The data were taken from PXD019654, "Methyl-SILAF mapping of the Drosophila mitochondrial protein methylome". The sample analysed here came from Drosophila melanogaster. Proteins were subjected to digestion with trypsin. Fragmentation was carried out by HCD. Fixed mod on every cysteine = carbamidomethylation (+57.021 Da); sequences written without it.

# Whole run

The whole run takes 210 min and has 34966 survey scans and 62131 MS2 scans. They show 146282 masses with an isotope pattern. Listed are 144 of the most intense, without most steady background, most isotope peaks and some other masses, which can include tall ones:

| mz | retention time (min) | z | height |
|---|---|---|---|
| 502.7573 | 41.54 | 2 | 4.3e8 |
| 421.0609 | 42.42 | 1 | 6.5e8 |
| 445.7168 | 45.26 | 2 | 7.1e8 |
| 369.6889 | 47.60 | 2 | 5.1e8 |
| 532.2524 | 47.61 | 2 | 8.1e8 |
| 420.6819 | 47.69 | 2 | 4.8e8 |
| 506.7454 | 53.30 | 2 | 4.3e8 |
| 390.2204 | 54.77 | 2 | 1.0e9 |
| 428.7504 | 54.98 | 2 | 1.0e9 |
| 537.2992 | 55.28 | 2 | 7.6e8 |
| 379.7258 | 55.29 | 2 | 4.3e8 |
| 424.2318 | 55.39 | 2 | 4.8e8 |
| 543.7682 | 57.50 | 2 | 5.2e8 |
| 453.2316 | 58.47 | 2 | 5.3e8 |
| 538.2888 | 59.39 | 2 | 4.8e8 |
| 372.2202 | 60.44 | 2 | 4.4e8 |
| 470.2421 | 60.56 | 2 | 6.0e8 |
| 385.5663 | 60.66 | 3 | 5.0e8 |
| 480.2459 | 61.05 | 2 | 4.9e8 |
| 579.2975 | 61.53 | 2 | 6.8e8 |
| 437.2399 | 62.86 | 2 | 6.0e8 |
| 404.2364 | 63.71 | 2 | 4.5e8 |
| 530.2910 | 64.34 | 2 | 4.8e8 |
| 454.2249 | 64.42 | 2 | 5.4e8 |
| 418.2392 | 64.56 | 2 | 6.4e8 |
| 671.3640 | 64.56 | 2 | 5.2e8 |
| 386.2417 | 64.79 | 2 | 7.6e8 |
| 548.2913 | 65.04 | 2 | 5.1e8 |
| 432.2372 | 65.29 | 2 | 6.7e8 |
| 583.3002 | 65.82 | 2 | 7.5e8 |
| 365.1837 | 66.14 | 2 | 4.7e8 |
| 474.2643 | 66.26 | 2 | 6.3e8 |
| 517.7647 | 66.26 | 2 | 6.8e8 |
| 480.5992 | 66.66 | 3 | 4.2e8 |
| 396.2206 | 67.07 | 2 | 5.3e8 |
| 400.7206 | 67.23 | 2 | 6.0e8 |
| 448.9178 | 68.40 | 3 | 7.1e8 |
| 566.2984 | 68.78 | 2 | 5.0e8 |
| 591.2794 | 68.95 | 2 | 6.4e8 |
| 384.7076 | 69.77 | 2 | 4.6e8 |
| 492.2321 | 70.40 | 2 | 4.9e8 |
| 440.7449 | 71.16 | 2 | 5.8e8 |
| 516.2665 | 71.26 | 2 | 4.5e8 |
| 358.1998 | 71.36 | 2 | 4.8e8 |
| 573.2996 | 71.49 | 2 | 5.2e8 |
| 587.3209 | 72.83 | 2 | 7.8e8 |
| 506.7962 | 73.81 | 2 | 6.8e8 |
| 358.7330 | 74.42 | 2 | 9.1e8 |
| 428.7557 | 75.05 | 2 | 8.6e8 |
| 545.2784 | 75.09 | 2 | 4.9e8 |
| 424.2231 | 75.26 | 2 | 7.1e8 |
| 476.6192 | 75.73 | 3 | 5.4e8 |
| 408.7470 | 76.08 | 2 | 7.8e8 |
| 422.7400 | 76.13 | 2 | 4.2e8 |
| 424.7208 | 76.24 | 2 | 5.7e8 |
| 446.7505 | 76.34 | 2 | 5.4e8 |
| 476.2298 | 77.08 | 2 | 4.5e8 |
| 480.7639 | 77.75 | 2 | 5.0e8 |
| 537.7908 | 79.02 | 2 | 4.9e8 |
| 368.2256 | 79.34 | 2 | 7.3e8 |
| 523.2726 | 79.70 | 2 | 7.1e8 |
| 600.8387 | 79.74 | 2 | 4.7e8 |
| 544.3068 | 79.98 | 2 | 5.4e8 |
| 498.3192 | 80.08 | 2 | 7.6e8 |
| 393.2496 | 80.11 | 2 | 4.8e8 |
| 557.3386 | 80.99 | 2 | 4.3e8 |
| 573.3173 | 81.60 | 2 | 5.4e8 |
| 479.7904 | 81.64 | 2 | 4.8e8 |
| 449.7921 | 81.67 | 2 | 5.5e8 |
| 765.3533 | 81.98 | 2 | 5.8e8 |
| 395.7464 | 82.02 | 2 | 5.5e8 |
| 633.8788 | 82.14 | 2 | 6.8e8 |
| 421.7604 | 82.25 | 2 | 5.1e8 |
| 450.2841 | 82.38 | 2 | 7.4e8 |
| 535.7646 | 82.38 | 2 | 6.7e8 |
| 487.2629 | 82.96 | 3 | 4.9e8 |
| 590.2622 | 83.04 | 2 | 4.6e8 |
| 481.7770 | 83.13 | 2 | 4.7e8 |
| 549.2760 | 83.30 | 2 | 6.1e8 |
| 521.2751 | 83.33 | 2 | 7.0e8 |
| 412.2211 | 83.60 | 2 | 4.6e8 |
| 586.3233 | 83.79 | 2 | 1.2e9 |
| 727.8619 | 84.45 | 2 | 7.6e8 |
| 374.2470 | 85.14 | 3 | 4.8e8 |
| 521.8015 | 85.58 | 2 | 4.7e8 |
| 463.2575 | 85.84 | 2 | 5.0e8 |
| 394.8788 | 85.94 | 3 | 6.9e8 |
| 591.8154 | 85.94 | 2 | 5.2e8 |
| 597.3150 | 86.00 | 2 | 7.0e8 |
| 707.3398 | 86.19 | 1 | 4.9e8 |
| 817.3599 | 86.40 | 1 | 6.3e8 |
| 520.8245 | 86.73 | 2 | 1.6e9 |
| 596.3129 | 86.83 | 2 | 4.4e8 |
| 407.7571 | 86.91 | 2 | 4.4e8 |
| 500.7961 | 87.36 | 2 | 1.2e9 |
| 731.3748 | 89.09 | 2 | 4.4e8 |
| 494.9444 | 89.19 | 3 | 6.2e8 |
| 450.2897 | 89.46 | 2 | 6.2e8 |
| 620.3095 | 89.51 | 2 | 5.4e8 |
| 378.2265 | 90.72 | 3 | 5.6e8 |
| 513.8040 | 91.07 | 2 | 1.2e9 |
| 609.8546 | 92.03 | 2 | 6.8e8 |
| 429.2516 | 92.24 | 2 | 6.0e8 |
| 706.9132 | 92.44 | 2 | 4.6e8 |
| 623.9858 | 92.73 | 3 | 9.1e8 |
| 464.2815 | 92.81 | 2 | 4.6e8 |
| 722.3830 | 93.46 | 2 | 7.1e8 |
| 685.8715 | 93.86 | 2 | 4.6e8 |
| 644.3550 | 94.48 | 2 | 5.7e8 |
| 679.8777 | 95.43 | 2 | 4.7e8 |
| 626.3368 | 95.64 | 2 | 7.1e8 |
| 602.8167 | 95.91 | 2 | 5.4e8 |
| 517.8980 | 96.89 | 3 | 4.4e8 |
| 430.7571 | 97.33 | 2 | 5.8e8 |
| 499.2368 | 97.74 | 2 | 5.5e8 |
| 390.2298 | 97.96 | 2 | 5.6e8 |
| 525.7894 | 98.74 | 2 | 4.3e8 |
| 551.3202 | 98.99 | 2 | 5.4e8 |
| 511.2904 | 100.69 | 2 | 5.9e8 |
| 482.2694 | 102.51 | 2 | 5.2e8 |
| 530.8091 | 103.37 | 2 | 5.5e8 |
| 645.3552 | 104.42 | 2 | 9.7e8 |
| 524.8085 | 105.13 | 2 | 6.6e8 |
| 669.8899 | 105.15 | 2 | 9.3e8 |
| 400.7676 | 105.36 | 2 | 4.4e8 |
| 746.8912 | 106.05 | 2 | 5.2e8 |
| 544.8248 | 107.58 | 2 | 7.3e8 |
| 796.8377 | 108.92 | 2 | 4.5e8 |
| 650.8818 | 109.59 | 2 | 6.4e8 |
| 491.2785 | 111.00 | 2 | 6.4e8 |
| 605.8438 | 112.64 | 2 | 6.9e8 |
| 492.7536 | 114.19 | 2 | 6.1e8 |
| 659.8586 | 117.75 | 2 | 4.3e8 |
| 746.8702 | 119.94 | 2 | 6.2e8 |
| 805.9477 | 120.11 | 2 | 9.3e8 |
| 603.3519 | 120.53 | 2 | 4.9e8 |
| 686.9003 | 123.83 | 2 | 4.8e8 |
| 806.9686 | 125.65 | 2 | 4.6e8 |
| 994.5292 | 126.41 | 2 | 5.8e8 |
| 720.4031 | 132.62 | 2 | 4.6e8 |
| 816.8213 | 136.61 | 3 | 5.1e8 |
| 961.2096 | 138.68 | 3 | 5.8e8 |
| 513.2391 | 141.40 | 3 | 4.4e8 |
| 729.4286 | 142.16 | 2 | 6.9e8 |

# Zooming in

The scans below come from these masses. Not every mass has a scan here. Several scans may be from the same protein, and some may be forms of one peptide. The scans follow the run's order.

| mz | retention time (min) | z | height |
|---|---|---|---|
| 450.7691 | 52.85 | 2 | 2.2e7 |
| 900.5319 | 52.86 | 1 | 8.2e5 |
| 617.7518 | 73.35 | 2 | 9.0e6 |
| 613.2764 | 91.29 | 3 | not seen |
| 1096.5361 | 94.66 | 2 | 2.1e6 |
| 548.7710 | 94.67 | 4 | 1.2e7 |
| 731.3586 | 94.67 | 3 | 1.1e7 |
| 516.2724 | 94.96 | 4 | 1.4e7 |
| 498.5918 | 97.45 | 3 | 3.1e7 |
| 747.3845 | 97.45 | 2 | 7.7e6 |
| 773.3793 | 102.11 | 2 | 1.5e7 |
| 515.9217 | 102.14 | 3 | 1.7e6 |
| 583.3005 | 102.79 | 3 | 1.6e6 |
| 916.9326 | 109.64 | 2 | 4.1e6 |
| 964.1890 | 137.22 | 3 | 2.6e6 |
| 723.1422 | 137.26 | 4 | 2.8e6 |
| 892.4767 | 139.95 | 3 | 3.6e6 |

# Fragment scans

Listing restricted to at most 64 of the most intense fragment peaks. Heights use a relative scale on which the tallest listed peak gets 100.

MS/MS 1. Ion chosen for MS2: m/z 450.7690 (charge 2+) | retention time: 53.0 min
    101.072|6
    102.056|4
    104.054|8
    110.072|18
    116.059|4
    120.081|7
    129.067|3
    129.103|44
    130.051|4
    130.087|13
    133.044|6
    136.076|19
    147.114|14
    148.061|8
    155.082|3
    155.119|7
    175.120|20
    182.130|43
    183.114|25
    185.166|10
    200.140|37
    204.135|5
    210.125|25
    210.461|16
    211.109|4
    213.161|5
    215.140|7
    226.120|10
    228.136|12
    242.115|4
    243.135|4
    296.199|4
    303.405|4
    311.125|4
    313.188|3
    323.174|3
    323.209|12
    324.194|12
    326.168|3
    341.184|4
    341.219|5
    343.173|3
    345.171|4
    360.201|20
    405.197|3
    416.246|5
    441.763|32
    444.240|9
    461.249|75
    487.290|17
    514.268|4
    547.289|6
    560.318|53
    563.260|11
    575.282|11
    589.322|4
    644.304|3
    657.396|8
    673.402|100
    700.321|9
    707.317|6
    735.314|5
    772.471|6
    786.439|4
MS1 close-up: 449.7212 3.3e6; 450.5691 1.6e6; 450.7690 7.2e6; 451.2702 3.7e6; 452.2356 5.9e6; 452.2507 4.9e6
Assignment: QVLVTGQR - 99%
Protein: Mitochondrial-processing peptidase subunit alpha (Mppa, Q7K3W2)
Interpreted peaks: 175.12 = y1 +R | 360.20 = y3 +GQ | 461.25 = y4 +T | 560.32 = y5 +V | 673.40 = y6 +L | 772.47 = y7 +V | 228.14 = b2 +QV | 341.22 = b3 +L | 343.17 = y3-NH3 | 210.13 = b2-H2O | 211.11 = b2-NH3 | 323.21 = b3-H2O | 324.19 = b3-NH3 | 101.07 = a1 | 200.14 = a2 | 441.76 = parent-H2O(2+) | 185.17 = VL-CO internal | 213.16 = VL internal

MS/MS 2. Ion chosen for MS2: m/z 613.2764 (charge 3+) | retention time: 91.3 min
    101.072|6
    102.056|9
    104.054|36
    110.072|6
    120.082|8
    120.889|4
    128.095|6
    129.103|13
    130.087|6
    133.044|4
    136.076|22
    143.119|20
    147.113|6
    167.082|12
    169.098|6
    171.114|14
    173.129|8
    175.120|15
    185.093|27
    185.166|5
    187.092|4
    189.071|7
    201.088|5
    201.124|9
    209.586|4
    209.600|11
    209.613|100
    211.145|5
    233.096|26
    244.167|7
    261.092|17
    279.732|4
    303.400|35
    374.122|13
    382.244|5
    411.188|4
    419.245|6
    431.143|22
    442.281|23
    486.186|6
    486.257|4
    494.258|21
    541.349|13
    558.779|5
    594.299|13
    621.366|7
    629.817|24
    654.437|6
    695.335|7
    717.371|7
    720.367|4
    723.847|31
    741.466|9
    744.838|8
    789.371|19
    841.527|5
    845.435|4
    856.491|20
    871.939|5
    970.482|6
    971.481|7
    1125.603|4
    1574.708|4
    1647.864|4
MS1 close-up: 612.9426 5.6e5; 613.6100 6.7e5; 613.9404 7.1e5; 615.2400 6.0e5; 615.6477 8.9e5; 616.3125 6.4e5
Assignment: EMMGMAAEPGREELMR - 99%
Protein: Mitochondrial-processing peptidase subunit alpha (Mppa, Q7K3W2)
Interpreted peaks: 175.12 = y1 +R | 419.25 = y3 +LM | 494.26 = y8(2+) | 558.78 = y9(2+) +E | 594.30 = y10(2+) +A | 629.82 = y11(2+) +A | 695.34 = y12(2+) +M | 723.85 = y13(2+) +G | 789.37 = y14(2+) +M | 261.09 = b2 +EM | 970.48 = y8-NH3 | 374.12 = b3-H2O | 431.14 = b4-H2O | 102.06 = a1 | 233.10 = a2 | 104.05 = immonium M | 971.48 = y8-NH3+i

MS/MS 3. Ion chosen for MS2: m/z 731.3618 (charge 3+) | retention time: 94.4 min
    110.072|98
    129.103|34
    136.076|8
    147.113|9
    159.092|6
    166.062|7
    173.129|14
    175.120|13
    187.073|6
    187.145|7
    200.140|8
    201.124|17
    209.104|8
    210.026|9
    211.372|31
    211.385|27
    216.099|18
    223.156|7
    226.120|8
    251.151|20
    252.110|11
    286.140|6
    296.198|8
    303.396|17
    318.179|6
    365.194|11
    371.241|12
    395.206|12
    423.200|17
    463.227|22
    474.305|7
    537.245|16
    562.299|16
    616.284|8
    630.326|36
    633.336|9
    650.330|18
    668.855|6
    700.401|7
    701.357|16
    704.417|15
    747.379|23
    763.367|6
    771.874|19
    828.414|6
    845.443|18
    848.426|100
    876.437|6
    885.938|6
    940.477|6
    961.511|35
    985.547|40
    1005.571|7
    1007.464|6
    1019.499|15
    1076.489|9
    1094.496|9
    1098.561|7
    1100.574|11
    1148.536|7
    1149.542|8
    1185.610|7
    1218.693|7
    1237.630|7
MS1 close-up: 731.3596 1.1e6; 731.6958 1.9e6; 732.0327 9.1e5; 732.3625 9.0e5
Assignment: GDIHNLPEMSHITNAVSGSGR - 99%
Protein: Mitochondrial-processing peptidase subunit alpha (Mppa, Q7K3W2)
Interpreted peaks: 175.12 = y1 +R | 463.23 = y5 | 562.30 = y6 +V | 633.34 = y7 +A | 848.43 = y9 +TN | 961.51 = y10 +I | 1098.56 = y11 +H | 1185.61 = y12 +S | 771.87 = y15(2+) +PEM | 828.41 = y16(2+) +L | 286.14 = b3 +GDI | 423.20 = b4 +H | 537.25 = b5 +N | 650.33 = b6 +L | 747.38 = b7 +P | 876.44 = b8 +E | 1007.46 = b9 +M | 1094.50 = b10 +S | 616.28 = b11(2+) +H | 763.37 = y15-NH3(2+) | 365.19 = b7-H2O(2+) | 1076.49 = b10-H2O | 395.21 = a4 | 216.10 = TN internal | 223.16 = IH-CO internal | 251.15 = IH internal | 252.11 = HN internal | 110.07 = immonium H

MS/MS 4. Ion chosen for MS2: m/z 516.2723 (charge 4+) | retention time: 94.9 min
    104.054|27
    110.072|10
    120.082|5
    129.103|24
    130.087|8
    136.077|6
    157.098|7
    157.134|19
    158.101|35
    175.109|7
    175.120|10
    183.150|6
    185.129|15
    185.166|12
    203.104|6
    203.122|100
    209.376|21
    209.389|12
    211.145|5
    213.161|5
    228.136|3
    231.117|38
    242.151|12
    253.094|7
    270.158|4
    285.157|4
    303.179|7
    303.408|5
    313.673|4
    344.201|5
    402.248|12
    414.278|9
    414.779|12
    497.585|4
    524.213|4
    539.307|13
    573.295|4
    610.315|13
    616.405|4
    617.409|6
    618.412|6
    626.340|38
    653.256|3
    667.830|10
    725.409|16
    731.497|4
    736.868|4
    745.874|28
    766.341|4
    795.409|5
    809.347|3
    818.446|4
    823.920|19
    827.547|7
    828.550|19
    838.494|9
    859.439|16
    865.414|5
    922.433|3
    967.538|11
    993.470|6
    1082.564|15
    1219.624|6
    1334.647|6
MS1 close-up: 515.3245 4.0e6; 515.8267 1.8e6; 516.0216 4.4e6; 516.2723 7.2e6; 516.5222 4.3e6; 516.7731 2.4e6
Assignment: MVIAGVGVDHDELVSHVQR selected as M+1 - 99%
Protein: Mitochondrial-processing peptidase subunit alpha (Mppa, Q7K3W2)
Interpreted peaks: 175.12 = y1 +R | 303.18 = y2 +Q | 402.25 = y3 +V | 539.31 = y4 +H | 270.16 = y4(2+) | 626.34 = y5 +S | 313.67 = y5(2+) | 725.41 = y6 +V | 838.49 = y7 +L | 967.54 = y8 +E | 1082.56 = y9 +D | 1219.62 = y10 +H | 610.32 = y10(2+) | 1334.65 = y11 +D | 667.83 = y11(2+) | 745.87 = y13(2+) +GV | 497.59 = y13(3+) | 795.41 = y14(2+) +V | 823.92 = y15(2+) +G | 859.44 = y16(2+) +A | 573.30 = y16(3+) | 231.12 = b2 +MV | 344.20 = b3 +I | 736.87 = y13-H2O(2+) | 203.12 = a2 | 129.10 = GV-CO internal | 157.10 = GV internal | 157.13 = IA-CO internal | 185.13 = IA internal | 185.17 = VI-CO internal | 213.16 = VI internal | 228.14 = VQ internal | 242.15 = IAG internal | 253.09 = DH internal | 285.16 = AGVG internal | 104.05 = immonium M | 110.07 = immonium H

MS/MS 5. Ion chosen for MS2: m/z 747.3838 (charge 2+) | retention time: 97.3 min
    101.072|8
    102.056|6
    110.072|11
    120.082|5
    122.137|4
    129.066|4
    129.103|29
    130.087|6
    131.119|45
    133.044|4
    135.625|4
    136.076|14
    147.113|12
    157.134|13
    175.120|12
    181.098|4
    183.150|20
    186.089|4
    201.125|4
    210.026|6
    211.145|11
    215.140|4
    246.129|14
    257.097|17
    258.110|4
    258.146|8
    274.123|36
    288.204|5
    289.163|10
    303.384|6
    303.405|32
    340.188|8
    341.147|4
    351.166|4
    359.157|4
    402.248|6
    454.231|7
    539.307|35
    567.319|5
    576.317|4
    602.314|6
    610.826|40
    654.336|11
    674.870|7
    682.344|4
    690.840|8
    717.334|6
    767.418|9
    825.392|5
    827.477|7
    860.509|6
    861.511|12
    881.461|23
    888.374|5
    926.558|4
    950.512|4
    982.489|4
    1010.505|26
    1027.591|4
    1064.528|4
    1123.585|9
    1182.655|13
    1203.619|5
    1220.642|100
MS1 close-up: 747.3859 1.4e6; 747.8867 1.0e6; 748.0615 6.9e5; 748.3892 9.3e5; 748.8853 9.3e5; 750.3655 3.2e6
Assignment: LCPLENLDHINR - 99%
Protein: Mitochondrial-processing peptidase subunit alpha (Mppa, Q7K3W2)
Interpreted peaks: 175.12 = y1 +R | 289.16 = y2 +N | 402.25 = y3 +I | 539.31 = y4 +H | 654.34 = y5 +D | 767.42 = y6 +L | 881.46 = y7 +N | 1010.51 = y8 +E | 1123.59 = y9 +L | 1220.64 = y10 +P | 610.83 = y10(2+) | 690.84 = y11(2+) +C | 274.12 = b2 +LC | 1203.62 = y10-NH3 | 602.31 = y10-NH3(2+) | 246.13 = a2 | 183.15 = PL-CO internal | 211.15 = PL internal | 340.19 = PLE internal | 454.23 = PLEN internal | 567.32 = PLENL internal | 682.34 = PLENLD internal | 102.06 = immonium E | 110.07 = immonium H | 133.04 = immonium C(cam)

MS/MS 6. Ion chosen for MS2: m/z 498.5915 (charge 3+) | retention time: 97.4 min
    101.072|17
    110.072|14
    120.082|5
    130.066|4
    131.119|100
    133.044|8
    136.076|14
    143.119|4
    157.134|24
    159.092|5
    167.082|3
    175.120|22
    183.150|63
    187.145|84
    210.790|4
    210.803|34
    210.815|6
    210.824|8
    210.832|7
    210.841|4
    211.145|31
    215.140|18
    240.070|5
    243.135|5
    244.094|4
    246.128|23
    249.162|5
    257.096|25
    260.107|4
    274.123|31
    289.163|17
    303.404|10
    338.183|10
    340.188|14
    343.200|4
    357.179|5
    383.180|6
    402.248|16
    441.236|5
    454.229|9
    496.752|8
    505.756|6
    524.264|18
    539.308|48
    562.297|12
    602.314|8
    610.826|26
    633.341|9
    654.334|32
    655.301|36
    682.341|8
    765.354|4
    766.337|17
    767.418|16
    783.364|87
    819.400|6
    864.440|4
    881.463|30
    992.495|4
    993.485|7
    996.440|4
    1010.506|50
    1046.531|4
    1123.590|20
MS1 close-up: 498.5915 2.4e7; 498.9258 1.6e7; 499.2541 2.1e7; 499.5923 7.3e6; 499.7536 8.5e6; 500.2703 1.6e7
The same neutral mass as scan 5, at another charge and at about the same time. Recurring here: that scan's y3, y4, y5, y6, y7, y8, y9 and y10(2+).
Assignment: LCPLENLDHINR - 99%
Protein: Mitochondrial-processing peptidase subunit alpha (Mppa, Q7K3W2)
Interpreted peaks: 175.12 = y1 +R | 289.16 = y2 +N | 402.25 = y3 +I | 539.31 = y4 +H | 654.33 = y5 +D | 767.42 = y6 +L | 881.46 = y7 +N | 441.24 = y7(2+) | 1010.51 = y8 +E | 505.76 = y8(2+) | 1123.59 = y9 +L | 562.30 = y9(2+) | 610.83 = y10(2+) +P | 274.12 = b2 +LC | 864.44 = y7-NH3 | 992.50 = y8-H2O | 993.49 = y8-NH3 | 496.75 = y8-H2O(2+) | 602.31 = y10-NH3(2+) | 246.13 = a2 | 340.19 = PLE internal | 357.18 = LEN internal | 454.23 = PLEN internal | 682.34 = PLENLD internal | 110.07 = immonium H | 133.04 = immonium C(cam)
Further peaks fit a co-eluting peptide: TLQMWYR, 2+, precursor 499.25. Ions: 215.14 = b2 | 338.18 = y2 | 343.20 = b3 | 524.26 = y3 | 655.30 = y4 | 783.36 = y5

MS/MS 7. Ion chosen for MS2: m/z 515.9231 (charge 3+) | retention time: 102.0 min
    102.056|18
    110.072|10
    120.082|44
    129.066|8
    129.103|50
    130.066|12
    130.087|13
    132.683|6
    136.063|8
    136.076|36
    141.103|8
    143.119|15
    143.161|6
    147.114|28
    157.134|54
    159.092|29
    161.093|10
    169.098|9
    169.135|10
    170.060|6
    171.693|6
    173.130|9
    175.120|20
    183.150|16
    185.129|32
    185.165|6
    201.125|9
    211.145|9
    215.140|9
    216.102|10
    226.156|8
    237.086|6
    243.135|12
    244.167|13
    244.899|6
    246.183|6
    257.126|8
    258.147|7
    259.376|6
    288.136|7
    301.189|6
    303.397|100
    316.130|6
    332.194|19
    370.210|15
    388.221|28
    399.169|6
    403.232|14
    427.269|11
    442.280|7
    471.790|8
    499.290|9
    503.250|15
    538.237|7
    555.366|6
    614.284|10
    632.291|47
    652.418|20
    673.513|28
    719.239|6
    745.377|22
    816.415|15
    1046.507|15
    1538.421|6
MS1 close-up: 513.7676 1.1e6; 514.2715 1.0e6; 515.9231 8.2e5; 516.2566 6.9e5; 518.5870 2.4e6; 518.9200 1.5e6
Assignment: AIWETEALEDSGPK - 99%
Protein: Mitochondrial-processing peptidase subunit alpha (Mppa, Q7K3W2)
Interpreted peaks: 147.11 = y1 +K | 244.17 = y2 +P | 301.19 = y3 +G | 388.22 = y4 +S | 503.25 = y5 +D | 632.29 = y6 +E | 745.38 = y7 +L | 816.42 = y8 +A | 1046.51 = y10 +TE | 185.13 = b2 +AI | 129.10 = y1-H2O | 130.09 = y1-NH3 | 226.16 = y2-H2O | 370.21 = y4-H2O | 614.28 = y6-H2O | 157.13 = a2 | 102.06 = immonium E | 159.09 = immonium W

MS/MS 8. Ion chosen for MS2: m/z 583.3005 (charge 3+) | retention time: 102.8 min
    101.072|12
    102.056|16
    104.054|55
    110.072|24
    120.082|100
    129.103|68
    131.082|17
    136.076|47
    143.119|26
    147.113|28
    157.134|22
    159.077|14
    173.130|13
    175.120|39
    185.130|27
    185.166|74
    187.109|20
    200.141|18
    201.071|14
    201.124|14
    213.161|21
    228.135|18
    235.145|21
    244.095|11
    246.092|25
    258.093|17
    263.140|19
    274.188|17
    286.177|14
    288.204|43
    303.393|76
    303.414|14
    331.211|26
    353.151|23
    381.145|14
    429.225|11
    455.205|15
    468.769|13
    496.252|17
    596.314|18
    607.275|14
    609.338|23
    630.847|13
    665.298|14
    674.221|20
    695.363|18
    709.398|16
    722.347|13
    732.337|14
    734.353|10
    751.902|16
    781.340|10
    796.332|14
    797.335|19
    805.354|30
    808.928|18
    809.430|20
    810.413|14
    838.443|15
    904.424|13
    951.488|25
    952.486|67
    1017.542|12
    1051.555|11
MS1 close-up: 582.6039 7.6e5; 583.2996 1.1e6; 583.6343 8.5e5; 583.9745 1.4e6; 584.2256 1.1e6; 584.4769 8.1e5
Assignment: MNLESRPVVFEDVGR - 95%
Protein: Mitochondrial-processing peptidase subunit alpha (Mppa, Q7K3W2)
Interpreted peaks: 175.12 = y1 +R | 331.21 = y3 +VG | 722.35 = y6 +FED | 1017.54 = y9 +PVV | 630.85 = y11(2+) +SR | 695.36 = y12(2+) +E | 751.90 = y13(2+) +L | 808.93 = y14(2+) +N | 246.09 = b2 +MN | 102.06 = immonium E | 104.05 = immonium M | 120.08 = immonium F | 809.43 = y14(2+)+i

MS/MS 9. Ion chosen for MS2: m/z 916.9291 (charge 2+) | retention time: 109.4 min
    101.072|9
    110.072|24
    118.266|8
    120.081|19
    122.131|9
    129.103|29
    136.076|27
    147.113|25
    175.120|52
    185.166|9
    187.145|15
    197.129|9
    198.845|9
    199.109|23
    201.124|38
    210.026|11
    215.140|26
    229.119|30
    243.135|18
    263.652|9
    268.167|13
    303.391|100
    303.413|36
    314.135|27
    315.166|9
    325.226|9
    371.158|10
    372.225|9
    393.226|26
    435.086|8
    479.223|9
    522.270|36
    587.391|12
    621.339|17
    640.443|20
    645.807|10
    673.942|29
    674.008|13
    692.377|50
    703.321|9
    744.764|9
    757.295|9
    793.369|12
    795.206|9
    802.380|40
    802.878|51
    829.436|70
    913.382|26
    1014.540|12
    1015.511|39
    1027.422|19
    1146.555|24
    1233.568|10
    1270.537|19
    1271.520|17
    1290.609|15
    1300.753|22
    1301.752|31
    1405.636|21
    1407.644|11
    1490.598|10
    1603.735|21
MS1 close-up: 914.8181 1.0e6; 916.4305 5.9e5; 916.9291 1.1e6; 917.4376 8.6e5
Assignment: none found

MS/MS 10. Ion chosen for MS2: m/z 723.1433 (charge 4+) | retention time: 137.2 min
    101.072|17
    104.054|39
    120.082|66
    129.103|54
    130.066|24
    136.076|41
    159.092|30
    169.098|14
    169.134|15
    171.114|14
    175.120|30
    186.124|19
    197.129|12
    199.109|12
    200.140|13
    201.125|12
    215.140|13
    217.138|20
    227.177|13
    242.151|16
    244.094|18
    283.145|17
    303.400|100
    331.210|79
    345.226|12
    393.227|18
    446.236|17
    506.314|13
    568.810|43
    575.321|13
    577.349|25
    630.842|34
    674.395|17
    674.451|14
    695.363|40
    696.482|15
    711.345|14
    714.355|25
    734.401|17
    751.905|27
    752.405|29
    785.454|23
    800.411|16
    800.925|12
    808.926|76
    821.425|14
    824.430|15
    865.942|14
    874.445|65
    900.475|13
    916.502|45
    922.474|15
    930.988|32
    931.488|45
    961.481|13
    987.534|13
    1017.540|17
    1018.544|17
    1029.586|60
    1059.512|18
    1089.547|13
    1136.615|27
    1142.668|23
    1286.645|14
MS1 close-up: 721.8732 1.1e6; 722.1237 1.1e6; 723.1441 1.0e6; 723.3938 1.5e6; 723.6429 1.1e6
Compared with scan 8, the neutral mass is about 1141.66 Da heavier. Shared peaks include that scan's y1, y3, y9, y11(2+), y12(2+), y13(2+) and y14(2+).
Assignment: SKIQLQSMLLMNLESRPVVFEDVGR - 98%
Protein: Mitochondrial-processing peptidase subunit alpha (Mppa, Q7K3W2)
Interpreted peaks: 175.12 = y1 +R | 331.21 = y3 +VG | 446.24 = y4 +D | 821.43 = y7 +VFE | 1017.54 = y9 +PV | 630.84 = y11(2+) +SR | 695.36 = y12(2+) +E | 751.91 = y13(2+) +L | 808.93 = y14(2+) +N | 874.45 = y15(2+) +M | 930.99 = y16(2+) +L | 987.53 = y17(2+) +L | 785.45 = b7 | 393.23 = b7(2+) | 916.50 = b8 +M | 1029.59 = b9 +L | 1142.67 = b10 +L | 800.41 = y14-NH3(2+) | 865.94 = y15-NH3(2+) | 922.47 = y16-NH3(2+) | 199.11 = b2-NH3 | 169.13 = PV-CO internal | 197.13 = PV internal | 227.18 = LL internal | 242.15 = IQ internal | 101.07 = immonium Q | 104.05 = immonium M | 120.08 = immonium F | 752.41 = y13(2+)+i | 931.49 = y16(2+)+i | 1018.54 = y9+i

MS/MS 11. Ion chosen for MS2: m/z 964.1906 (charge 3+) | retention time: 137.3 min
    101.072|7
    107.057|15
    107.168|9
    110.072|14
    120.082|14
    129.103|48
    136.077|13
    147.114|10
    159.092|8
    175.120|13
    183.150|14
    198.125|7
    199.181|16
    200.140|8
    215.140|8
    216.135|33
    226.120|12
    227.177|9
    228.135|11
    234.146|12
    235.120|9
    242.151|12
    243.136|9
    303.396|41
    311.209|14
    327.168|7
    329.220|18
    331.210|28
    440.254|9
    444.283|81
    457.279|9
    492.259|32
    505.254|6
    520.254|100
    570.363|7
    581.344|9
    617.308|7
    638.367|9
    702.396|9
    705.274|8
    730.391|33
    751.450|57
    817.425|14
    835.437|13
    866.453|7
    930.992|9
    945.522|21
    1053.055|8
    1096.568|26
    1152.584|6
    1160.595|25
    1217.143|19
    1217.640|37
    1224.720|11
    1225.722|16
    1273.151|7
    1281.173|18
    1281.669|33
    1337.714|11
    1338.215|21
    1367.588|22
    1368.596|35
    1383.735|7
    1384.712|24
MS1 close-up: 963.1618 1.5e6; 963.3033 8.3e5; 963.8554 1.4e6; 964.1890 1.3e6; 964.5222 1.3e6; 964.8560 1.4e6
Assignment: SKIQLQSMLLMNLESRPVVFEDVGR selected as M+1 - 90%
Protein: Mitochondrial-processing peptidase subunit alpha (Mppa, Q7K3W2)
Interpreted peaks: 175.12 = y1 +R | 331.21 = y3 +VG | 930.99 = y16(2+) | 1053.06 = y18(2+) +ML | 1096.57 = y19(2+) +S | 1160.60 = y20(2+) +Q | 1217.14 = y21(2+) +L | 1281.17 = y22(2+) +Q | 1337.71 = y23(2+) +I | 216.14 = b2 +SK | 329.22 = b3 +I | 457.28 = b4 +Q | 570.36 = b5 +L | 198.13 = b2-H2O | 311.21 = b3-H2O | 440.25 = b4-NH3 | 101.07 = immonium Q | 120.08 = immonium F | 1217.64 = y21(2+)+i | 1281.67 = y22(2+)+i | 1338.22 = y23(2+)+i

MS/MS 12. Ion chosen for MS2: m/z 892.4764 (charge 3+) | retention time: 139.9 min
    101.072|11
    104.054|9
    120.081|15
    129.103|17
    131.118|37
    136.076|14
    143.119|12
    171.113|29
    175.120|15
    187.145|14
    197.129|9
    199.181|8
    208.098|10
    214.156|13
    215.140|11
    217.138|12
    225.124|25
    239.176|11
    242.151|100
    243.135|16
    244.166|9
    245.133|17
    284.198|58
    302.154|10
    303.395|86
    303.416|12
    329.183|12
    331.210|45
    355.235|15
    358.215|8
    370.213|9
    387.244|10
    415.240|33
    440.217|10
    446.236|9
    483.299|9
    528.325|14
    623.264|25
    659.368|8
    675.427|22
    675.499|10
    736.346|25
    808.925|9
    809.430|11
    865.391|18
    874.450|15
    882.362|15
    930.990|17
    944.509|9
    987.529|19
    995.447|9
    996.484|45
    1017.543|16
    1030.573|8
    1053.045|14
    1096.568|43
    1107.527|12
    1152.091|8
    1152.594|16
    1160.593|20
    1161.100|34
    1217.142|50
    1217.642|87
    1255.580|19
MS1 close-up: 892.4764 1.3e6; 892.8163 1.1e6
Assignment: IQLQSMLLMNLESRPVVFEDVGR selected as M+1 - 99%
Protein: Mitochondrial-processing peptidase subunit alpha (Mppa, Q7K3W2)
Interpreted peaks: 175.12 = y1 +R | 331.21 = y3 +VG | 446.24 = y4 +D | 1017.54 = y9 | 808.93 = y14(2+) | 874.45 = y15(2+) +M | 930.99 = y16(2+) +L | 987.53 = y17(2+) +L | 1053.05 = y18(2+) +M | 1096.57 = y19(2+) +S | 1160.59 = y20(2+) +Q | 1217.14 = y21(2+) +L | 242.15 = b2 +IQ | 355.24 = b3 +L | 483.30 = b4 +Q | 1152.09 = y20-NH3(2+) | 225.12 = b2-NH3 | 214.16 = a2 | 329.18 = LQS internal | 358.22 = MLL internal | 370.21 = QLQ internal | 101.07 = immonium Q | 104.05 = immonium M | 120.08 = immonium F | 809.43 = y14(2+)+i | 1152.59 = y20-NH3(2+)+i | 1161.10 = y20(2+)+i | 1217.64 = y21(2+)+i

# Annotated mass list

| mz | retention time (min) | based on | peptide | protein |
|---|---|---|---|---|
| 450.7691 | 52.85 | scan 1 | QVLVTGQR | Mppa |
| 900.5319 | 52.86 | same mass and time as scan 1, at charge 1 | QVLVTGQR | Mppa |
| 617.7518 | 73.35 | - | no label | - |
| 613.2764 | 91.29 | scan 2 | EMMGMAAEPGREELMR | Mppa |
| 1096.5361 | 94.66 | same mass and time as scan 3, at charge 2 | GDIHNLPEMSHITNAVSGSGR | Mppa |
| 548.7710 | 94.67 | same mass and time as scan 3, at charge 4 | GDIHNLPEMSHITNAVSGSGR | Mppa |
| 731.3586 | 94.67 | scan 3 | GDIHNLPEMSHITNAVSGSGR | Mppa |
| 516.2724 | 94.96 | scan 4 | MVIAGVGVDHDELVSHVQR selected as M+1 | Mppa |
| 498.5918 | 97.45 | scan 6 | LCPLENLDHINR | Mppa |
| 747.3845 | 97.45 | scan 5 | LCPLENLDHINR | Mppa |
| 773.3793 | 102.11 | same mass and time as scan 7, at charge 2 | AIWETEALEDSGPK | Mppa |
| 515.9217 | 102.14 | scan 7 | AIWETEALEDSGPK | Mppa |
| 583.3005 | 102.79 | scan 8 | MNLESRPVVFEDVGR | Mppa |
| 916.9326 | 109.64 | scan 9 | no label | - |
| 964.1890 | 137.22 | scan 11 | SKIQLQSMLLMNLESRPVVFEDVGR selected as M+1 | Mppa |
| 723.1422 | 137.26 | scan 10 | SKIQLQSMLLMNLESRPVVFEDVGR | Mppa |
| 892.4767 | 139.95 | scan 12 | IQLQSMLLMNLESRPVVFEDVGR selected as M+1 | Mppa |

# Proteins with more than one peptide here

- Scans 1, 2, 3, 4, 5, 6, 7, 8, 10, 11 and 12: 9 peptides of Mitochondrial-processing peptidase subunit alpha (Mppa, Q7K3W2). These scans cover residues 251-262, 278-296, 303-316, 441-489 and 525-545 of its 556 residues.